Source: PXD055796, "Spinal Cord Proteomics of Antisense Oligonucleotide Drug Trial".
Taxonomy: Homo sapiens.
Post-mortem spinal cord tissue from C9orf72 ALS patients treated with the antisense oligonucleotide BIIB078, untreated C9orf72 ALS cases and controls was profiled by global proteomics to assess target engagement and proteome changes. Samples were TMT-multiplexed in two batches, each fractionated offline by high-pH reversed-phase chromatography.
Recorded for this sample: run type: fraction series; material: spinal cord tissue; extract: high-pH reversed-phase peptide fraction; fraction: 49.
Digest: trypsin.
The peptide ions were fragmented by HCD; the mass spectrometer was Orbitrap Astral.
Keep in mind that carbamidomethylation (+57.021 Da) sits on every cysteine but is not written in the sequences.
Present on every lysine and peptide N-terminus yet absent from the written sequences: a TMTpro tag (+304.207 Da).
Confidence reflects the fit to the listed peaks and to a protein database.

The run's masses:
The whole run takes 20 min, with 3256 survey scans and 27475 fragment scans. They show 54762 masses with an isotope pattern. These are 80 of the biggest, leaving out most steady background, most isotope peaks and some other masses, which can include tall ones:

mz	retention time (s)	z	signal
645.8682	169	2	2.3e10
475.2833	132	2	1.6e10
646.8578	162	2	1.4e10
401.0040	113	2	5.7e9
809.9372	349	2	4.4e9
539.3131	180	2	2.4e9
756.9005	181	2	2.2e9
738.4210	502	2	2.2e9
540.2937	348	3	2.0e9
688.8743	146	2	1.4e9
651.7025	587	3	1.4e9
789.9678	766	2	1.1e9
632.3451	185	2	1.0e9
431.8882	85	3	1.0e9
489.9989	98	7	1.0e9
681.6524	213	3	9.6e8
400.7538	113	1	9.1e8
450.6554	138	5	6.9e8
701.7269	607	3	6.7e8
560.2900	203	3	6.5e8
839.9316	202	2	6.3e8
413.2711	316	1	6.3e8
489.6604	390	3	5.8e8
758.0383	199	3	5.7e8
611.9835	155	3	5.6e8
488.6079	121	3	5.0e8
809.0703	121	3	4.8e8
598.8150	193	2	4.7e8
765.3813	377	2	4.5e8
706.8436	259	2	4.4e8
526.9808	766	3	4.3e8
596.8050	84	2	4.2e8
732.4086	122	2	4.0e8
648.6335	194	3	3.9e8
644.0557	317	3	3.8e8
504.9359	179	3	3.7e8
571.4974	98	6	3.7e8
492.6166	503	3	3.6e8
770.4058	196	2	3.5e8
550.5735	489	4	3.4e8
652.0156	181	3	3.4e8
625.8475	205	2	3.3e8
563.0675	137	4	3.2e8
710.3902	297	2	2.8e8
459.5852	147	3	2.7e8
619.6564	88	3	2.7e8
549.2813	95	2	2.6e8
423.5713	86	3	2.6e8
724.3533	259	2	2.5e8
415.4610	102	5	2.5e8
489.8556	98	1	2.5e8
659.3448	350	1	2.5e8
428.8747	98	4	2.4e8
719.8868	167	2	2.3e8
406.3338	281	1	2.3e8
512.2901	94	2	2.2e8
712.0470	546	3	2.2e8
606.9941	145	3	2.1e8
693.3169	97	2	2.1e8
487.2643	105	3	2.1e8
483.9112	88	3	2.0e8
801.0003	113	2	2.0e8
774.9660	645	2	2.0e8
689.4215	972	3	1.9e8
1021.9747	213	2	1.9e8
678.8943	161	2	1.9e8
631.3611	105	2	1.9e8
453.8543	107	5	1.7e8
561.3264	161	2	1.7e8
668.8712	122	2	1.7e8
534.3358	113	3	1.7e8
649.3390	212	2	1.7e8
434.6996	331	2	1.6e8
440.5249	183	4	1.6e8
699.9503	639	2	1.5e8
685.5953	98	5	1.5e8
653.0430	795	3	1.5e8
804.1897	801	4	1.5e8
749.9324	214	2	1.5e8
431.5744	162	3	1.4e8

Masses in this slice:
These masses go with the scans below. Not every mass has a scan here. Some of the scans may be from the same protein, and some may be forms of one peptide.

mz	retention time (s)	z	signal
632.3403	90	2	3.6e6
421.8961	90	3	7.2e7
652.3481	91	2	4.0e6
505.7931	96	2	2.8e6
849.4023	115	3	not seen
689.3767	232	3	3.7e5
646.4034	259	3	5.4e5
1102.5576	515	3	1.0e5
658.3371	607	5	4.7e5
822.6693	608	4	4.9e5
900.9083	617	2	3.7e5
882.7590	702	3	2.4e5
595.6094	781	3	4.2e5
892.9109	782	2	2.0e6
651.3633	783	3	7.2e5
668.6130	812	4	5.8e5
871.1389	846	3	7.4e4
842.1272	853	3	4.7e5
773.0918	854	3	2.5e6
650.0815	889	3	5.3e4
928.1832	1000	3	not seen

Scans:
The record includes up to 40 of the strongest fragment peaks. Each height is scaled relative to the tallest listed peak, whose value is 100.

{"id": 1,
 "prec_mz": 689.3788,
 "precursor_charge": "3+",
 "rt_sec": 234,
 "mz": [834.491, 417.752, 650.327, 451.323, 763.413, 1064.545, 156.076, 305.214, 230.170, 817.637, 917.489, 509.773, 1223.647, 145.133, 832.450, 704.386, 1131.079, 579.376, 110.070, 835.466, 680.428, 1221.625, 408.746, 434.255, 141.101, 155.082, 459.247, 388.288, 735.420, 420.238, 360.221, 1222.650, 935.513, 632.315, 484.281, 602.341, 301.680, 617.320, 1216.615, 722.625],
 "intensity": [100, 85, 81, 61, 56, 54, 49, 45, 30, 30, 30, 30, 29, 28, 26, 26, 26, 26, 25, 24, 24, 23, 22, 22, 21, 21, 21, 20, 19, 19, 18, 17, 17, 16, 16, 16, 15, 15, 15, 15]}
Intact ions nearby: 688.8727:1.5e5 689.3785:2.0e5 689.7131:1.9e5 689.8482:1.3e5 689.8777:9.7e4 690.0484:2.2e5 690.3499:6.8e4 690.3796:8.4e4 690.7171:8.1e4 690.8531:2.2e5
Candidate peptides: {"EESLATEPAPGTQK": 0.99}
Identified fragments: int(PG) (155.082), cleaved tag (305.214), y_4-18^2 (360.221), y_5-18^2 (408.746), y_5^2 (417.752), b_1 (434.255), y_1 (451.323), y_2 (579.376), b_3-18 (632.315), b_3 (650.327), y_3 (680.428), a_4 (735.420), b_4 (763.413), y_5 (834.491), b_6-18 (917.489), b_6 (935.513), b_7 (1064.545)

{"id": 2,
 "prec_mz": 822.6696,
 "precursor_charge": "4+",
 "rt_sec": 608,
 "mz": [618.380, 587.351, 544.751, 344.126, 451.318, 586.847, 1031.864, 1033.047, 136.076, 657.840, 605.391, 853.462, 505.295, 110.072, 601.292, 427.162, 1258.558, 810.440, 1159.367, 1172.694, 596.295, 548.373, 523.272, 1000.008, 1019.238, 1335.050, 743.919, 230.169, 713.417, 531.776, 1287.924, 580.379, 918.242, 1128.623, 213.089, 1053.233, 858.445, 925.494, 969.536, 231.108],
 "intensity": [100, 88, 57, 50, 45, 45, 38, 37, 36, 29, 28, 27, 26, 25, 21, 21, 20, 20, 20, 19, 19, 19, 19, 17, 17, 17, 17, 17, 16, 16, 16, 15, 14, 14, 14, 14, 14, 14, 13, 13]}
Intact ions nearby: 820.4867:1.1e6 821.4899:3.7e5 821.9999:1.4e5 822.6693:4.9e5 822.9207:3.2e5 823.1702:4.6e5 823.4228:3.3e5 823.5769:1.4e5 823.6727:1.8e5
Candidate peptides: {"EALPMDTEVYESPYADPEEIRPK": 0.90}
Identified fragments: Y immonium (136.076), int(PMD) (344.126), y_1 (451.318), b_2 (505.295), y_2 (548.373), y_7^2 (586.847), b_3 (618.380), y_12^2 (853.462), y_7 (1172.694)

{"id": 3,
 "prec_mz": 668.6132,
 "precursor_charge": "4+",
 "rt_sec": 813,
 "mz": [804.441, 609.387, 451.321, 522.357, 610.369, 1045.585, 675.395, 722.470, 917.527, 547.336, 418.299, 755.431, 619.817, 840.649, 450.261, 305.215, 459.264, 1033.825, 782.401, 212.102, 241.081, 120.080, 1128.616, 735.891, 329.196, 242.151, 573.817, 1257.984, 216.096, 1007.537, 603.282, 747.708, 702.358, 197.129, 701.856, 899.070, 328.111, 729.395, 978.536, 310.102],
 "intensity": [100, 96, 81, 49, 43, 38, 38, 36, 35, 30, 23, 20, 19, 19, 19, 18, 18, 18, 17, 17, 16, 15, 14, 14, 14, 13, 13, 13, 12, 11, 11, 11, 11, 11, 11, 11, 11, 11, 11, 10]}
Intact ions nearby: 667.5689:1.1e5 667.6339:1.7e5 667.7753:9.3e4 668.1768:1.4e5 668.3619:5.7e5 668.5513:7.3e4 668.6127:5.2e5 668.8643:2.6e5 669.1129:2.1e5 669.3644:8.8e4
Candidate peptides: {"LEQEIQTLESEESQISAK as its M+1 isotope": 0.99}
Identified fragments: int(SQ) (216.096), int(IQ) (242.151), cleaved tag (305.215), b_1 (418.299), y_1 (451.321), y_2 (522.357), b_2 (547.336), y_3 (609.387), b_3 (675.395), y_4 (722.470), b_4 (804.441), b_5 (917.527), b_6 (1045.585), b_7-18 (1128.616)

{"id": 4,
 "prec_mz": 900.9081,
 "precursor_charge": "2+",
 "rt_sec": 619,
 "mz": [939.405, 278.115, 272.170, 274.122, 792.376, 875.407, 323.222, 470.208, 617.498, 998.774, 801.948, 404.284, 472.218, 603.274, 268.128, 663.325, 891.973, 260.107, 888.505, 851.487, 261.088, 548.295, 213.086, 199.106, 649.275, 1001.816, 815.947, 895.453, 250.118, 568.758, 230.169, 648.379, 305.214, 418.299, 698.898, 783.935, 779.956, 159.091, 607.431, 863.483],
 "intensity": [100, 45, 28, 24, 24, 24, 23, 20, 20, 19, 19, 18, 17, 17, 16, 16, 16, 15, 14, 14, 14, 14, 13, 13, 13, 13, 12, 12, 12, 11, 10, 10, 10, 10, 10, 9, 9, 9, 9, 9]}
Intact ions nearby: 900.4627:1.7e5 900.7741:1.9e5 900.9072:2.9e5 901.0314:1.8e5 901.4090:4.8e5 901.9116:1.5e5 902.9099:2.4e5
Candidate peptides: {"ENDEM[Oxidation]PTCLLCV": 0.80, "another sequence or form": 0.20}
Identified fragments: y_2-18 (260.107), y_2 (278.115), cleaved tag (305.214), int(PTCL) (472.218), b_2 (548.295), b_3 (663.325), b_4 (792.376), b_5-64 (875.407), b_5 (939.405)

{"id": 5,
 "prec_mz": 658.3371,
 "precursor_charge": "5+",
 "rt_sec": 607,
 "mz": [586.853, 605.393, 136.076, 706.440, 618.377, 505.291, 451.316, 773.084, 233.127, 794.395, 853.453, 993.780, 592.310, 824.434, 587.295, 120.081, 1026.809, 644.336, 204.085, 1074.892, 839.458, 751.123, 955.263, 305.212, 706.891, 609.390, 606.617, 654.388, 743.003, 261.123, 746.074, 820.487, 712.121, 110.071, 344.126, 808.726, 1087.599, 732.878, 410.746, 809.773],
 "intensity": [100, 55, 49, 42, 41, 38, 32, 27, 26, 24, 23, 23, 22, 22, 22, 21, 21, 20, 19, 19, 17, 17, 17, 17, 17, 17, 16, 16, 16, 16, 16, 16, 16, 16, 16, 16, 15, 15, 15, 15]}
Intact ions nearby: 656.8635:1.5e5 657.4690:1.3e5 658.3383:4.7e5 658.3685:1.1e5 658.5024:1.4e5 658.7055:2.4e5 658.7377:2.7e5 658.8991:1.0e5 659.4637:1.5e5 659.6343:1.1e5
The same neutral mass as scan 2, at another charge and at about the same time. Recurring here: scan 2's b_2, b_3, y_1, y_7^2 and y_12^2.
Candidate peptides: {"EALPMDTEVYESPYADPEEIRPK": 0.60, "another sequence or form": 0.40}
Identified fragments: Y immonium (136.076), cleaved tag (305.212), int(PMD) (344.126), y_1 (451.316), b_2 (505.291), y_7^2 (586.853), b_3 (618.377), y_12^2 (853.453)

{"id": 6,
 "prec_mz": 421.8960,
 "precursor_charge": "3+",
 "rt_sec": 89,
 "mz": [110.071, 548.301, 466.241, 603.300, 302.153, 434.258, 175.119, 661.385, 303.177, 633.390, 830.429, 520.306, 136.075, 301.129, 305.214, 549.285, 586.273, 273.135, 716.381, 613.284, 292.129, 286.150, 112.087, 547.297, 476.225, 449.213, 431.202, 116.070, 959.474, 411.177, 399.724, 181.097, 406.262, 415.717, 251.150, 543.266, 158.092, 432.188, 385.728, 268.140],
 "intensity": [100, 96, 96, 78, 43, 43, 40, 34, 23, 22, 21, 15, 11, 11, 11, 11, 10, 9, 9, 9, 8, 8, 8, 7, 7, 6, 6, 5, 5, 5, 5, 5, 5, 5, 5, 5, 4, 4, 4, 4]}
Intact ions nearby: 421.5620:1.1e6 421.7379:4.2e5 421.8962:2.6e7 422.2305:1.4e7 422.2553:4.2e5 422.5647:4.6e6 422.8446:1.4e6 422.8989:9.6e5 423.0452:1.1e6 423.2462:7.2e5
Candidate peptides: {"ENIHYQR": 0.99}
Identified fragments: H immonium (110.071), R-17 immonium (112.087), Y immonium (136.075), y_1-17 (158.092), y_1 (175.119), int(IH) (251.150), int(HY-28) (273.135), y_2-17 (286.150), int(YQ) (292.129), int(HY) (301.129), y_4^2 (302.153), y_2 (303.177), cleaved tag (305.214), b_4^2 (399.724), a_1 (406.262), y_6^2 (415.717), b_1 (434.258), y_3-17 (449.213), y_3 (466.241), a_2 (520.306), b_2 (548.301), y_4-17 (586.273), y_4 (603.300), a_3 (633.390), b_3 (661.385), y_5 (716.381), y_6 (830.429)

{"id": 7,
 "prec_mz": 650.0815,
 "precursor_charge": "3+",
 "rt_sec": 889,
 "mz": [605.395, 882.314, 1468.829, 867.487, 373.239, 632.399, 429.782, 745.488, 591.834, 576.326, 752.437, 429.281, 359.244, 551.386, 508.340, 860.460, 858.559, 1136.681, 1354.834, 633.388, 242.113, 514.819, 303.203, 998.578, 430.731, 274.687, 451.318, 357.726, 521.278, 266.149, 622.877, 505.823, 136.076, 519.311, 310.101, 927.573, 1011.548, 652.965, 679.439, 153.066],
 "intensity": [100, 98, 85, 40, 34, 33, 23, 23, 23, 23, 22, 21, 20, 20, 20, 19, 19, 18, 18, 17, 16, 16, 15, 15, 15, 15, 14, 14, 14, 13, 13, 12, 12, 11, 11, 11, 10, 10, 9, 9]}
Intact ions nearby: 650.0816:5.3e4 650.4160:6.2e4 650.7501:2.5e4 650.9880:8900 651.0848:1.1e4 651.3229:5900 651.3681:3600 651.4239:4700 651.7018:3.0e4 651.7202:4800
Candidate peptides: {"VDILISTALIPGK": 0.99}
Identified fragments: y_3^2 (303.203), y_1 (451.318), y_2 (508.340), b_2 (519.311), y_3 (605.395), b_3 (632.399), b_4 (745.488), b_5 (858.559), b_6-18 (927.573)

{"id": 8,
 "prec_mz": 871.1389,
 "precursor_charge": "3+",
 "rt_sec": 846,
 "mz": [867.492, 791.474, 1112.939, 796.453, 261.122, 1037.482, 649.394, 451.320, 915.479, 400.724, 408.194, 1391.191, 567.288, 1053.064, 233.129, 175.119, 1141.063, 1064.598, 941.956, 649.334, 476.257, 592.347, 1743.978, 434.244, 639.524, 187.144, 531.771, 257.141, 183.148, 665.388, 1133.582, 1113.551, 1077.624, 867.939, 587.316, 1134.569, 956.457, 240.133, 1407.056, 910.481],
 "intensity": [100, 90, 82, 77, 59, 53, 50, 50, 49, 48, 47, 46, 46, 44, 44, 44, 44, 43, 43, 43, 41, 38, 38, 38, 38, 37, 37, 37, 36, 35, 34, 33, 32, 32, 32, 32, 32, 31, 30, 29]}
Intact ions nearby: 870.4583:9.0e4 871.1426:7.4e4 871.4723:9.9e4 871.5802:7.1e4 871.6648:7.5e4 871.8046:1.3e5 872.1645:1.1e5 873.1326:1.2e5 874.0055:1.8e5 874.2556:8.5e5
Candidate peptides: {"SVSAFAPICNPVLCPWGK": 0.90}
Identified fragments: y_1 (451.320), y_5^2 (476.257), y_4 (791.474), b_5 (796.453), b_6 (867.492), y_6 (1064.598), b_8 (1077.624)

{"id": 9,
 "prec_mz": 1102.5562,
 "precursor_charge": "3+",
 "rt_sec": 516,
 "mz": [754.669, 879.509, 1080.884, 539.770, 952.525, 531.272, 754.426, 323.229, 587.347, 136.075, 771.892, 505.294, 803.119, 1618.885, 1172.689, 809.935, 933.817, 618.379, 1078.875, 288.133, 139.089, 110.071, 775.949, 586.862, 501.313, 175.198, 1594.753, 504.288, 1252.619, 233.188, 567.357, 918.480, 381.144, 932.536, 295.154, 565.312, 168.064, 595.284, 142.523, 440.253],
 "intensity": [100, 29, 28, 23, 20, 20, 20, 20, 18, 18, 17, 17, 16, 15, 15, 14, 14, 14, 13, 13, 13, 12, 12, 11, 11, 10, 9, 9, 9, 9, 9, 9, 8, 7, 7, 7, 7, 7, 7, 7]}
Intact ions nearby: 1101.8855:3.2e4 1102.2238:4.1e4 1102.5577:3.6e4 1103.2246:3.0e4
Candidate peptides: {"EALPM[Oxidation]DTEVYESPYADPEEIRPK as its M+2 isotope": 0.50, "EALP[Oxidation]MDTEVYESPYADPEEIRPK as its M+2 isotope": 0.05, "another sequence or form": 0.45}
Identified fragments (first sequence): Y immonium (136.075), b_2 (505.294), y_7^2 (586.862), b_3 (618.379), y_11^2 (809.935), y_7 (1172.689), y_11 (1618.885)

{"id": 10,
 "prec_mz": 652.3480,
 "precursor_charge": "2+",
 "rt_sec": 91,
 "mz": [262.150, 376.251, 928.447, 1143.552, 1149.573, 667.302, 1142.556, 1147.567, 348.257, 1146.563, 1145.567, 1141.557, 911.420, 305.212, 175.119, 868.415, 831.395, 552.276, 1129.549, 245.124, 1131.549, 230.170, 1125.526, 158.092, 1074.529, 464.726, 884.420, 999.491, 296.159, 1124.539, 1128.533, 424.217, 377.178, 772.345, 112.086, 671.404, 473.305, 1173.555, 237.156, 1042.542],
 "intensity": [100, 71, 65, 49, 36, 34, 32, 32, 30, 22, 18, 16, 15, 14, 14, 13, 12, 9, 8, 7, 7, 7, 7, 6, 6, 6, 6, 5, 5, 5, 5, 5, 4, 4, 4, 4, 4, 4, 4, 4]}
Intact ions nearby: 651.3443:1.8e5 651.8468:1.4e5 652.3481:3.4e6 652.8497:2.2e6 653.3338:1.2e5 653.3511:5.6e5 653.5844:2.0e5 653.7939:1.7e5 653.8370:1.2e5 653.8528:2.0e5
Candidate peptides: {"APPTQQDSR": 0.99}
Identified fragments: R-17 immonium (112.086), y_1-17 (158.092), y_1 (175.119), y_2-17 (245.124), y_2 (262.150), int(PPT) (296.159), cleaved tag (305.212), a_1 (348.257), b_1 (376.251), y_3 (377.178), int(PPTQ) (424.217), y_8^2 (464.726), b_2 (473.305), int(PPTQQ) (552.276), int(PPTQQD) (667.302), b_4 (671.404), y_7 (831.395), y_8-17 (911.420), y_8 (928.447), b_7 (1042.542)

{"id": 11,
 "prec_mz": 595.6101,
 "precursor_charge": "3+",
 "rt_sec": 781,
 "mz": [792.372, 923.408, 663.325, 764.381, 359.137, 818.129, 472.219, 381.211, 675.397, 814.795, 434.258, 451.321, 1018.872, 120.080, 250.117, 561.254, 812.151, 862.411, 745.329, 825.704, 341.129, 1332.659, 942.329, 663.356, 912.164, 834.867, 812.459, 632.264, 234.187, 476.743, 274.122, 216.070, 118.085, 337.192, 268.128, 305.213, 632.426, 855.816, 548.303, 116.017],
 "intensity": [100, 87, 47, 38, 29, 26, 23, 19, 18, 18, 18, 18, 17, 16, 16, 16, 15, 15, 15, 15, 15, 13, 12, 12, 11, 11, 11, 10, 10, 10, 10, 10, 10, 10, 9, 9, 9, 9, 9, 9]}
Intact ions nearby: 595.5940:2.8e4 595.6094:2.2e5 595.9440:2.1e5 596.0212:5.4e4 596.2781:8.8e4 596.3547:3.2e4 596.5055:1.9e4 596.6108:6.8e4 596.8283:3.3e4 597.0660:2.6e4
Candidate peptides: {"ENDEMPTCLLCV": 0.99}
Identified fragments: y_1 (118.085), cleaved tag (305.213), int(PTC-18) (341.129), int(PTC) (359.137), b_1 (434.258), int(PTCL) (472.219), b_2 (548.303), b_3 (663.325), b_4 (792.372), y_7 (862.411), b_5 (923.408)

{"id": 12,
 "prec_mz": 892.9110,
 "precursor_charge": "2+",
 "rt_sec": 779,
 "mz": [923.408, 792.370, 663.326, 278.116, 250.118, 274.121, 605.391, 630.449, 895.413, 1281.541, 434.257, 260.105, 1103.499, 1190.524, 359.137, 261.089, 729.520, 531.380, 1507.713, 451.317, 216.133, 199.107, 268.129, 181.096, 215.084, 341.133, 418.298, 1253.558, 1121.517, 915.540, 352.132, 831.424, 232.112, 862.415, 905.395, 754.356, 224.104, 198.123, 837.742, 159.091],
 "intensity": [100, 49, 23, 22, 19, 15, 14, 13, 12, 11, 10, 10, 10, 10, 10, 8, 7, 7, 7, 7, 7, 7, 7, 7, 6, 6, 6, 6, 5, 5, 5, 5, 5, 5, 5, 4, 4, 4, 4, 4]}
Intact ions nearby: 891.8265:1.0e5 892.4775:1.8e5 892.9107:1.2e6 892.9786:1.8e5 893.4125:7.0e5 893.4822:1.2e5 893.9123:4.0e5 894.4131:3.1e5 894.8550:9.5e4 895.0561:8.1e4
Same neutral mass as scan 11, in a different charge state and at about the same time. The peaks in common include scan 11's b_1, b_3, b_4, b_5 and y_7.
Candidate peptides: {"ENDEMPTCLLCV": 0.99}
Identified fragments: int(PT-18) (181.096), int(PT) (199.107), y_2-18 (260.105), int(EM) (261.089), int(CL) (274.121), y_2 (278.116), int(PTC) (359.137), b_1 (434.257), b_3 (663.326), b_4 (792.370), y_7 (862.415), a_5 (895.413), b_5-18 (905.395), b_5 (923.408), b_7-18 (1103.499), b_7 (1121.517), b_8 (1281.541), b_10 (1507.713)

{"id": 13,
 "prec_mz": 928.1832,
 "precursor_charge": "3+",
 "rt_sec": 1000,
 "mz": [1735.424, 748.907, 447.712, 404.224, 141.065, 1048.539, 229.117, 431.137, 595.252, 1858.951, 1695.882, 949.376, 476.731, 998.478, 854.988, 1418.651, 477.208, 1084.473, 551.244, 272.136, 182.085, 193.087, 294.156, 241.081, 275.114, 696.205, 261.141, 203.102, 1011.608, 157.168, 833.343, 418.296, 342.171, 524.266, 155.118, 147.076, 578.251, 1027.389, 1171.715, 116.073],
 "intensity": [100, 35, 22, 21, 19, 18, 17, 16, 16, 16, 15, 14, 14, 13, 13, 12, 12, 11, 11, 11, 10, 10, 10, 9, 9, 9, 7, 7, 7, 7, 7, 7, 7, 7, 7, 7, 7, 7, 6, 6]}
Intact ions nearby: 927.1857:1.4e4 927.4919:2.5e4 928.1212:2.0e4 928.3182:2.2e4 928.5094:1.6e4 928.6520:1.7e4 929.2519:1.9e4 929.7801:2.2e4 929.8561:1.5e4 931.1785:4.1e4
Candidate peptides: unknown

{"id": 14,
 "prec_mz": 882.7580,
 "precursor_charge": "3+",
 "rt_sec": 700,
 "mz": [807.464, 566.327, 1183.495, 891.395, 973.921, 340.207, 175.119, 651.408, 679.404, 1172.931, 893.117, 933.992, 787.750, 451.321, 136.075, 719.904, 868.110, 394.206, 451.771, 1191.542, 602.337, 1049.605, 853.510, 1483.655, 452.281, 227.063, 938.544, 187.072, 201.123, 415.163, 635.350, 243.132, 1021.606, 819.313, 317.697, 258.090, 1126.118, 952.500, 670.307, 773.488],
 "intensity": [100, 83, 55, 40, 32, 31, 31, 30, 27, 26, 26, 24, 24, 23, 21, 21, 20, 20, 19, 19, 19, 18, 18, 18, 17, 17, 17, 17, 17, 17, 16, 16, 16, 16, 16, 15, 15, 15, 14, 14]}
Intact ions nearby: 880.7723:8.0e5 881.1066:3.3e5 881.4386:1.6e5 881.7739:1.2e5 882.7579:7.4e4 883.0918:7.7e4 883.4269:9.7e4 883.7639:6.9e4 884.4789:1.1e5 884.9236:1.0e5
Candidate peptides: {"FNIQLEDEGIYECEAENIR": 0.99}
Identified fragments: Y immonium (136.075), y_1 (175.119), int(EG) (187.072), int(LE) (243.132), b_1 (452.281), b_2 (566.327), y_5 (602.337), a_3 (651.408), b_3 (679.404), b_4 (807.464), y_7 (891.395), b_6 (1049.605), y_9 (1183.495)

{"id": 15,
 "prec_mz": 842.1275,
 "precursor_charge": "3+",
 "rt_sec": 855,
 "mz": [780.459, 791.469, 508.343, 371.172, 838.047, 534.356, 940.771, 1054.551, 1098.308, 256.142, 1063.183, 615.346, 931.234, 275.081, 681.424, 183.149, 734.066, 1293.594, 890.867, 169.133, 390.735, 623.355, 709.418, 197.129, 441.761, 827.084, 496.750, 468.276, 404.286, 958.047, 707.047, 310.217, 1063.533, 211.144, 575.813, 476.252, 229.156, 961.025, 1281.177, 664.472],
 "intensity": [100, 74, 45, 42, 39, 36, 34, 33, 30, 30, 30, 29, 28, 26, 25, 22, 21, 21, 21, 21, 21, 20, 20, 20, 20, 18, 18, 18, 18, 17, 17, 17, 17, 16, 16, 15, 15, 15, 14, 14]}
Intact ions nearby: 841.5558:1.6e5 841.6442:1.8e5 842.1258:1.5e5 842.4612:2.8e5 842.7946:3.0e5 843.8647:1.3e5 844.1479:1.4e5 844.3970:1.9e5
Relative to scan 8, the neutral mass is about 87.03 Da lighter. Recurring here: scan 8's y_4 and y_5^2. Shifted by that mass: that scan's b_5 to 709.418 (b_4 here), b_6 to 780.459 (b_5 here).
Candidate peptides: {"VSAFAPICNPVLCPWGK": 0.80, "another sequence or form": 0.20}
Identified fragments: int(PIC) (371.172), b_1 (404.286), y_5^2 (476.252), y_2 (508.343), a_3 (534.356), a_4 (681.424), b_4 (709.418), b_5 (780.459), y_4 (791.469)

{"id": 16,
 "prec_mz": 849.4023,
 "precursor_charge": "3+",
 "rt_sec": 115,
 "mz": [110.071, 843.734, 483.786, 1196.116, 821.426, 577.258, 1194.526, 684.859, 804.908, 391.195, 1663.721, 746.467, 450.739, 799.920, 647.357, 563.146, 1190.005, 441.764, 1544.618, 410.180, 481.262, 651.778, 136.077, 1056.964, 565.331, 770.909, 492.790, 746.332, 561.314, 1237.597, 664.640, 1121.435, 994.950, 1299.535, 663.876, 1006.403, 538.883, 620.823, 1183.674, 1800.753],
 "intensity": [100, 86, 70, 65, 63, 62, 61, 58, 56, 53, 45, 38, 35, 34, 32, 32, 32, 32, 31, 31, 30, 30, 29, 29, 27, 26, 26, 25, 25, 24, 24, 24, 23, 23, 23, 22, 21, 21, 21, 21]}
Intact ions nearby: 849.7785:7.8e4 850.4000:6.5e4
Candidate peptides: {"LSLQHTQQNADGQEDGESER": 0.90}
Identified fragments: H immonium (110.071), y_3 (391.195), b_6-18^2 (483.786), b_6^2 (492.790), y_5 (577.258), b_4 (746.467), b_11^2 (770.909), parent-17^3 (843.734), y_9 (1006.403), y_10 (1121.435), y_14-18 (1544.618), y_16 (1800.753)

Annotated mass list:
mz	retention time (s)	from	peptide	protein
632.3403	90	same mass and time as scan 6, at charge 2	ENIHYQR	CNTN1
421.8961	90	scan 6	ENIHYQR	CNTN1
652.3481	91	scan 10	APPTQQDSR	OGN
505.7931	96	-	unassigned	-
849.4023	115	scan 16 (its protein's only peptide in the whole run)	LSLQHTQQNADGQEDGESER	NOS1AP (rests on one peptide)
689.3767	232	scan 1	EESLATEPAPGTQK	PALM2AKAP2 (or a close relative)
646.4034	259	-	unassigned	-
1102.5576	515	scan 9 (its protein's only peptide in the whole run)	EALPM[Oxidation]DTEVYESPYADPEEIRPK as its M+2 isotope (uncertain)	SYK, if the peptide is right (rests on one peptide)
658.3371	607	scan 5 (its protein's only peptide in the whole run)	EALPMDTEVYESPYADPEEIRPK (uncertain)	SYK, if the peptide is right (rests on one peptide)
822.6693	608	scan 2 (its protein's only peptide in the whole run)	EALPMDTEVYESPYADPEEIRPK	SYK (rests on one peptide)
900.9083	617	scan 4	ENDEM[Oxidation]PTCLLCV (uncertain)	OGN, if the peptide is right
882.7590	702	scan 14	FNIQLEDEGIYECEAENIR	CNTN1
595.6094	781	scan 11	ENDEMPTCLLCV	OGN
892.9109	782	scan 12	ENDEMPTCLLCV	OGN
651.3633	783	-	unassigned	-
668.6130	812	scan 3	LEQEIQTLESEESQISAK as its M+1 isotope	PALM2AKAP2 (or a close relative)
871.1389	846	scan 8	SVSAFAPICNPVLCPWGK	ESD
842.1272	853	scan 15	VSAFAPICNPVLCPWGK (uncertain)	ESD, if the peptide is right
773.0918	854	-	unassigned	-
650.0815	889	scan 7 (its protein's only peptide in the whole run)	VDILISTALIPGK	NNT (rests on one peptide)
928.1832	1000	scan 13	unassigned	-

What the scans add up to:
- Scans 1 and 3: 2 peptides of Isoform 6 of PALM2-AKAP2 fusion protein (PALM2AKAP2, Q9Y2D5-8). These scans cover residues 87-104 and 388-401 of its 411 residues. Each could also come from a close relative.
- Scans 6 and 14: 2 peptides of Contactin-1 (CNTN1, Q12860). These scans cover residues 298-316 and 552-558 of its 1018 residues.
- Scans 10, 11 and 12: 2 peptides of Mimecan (OGN, P20774). These scans cover residues 20-28 and 87-98 of its 298 residues. Scan 4 may belong here too.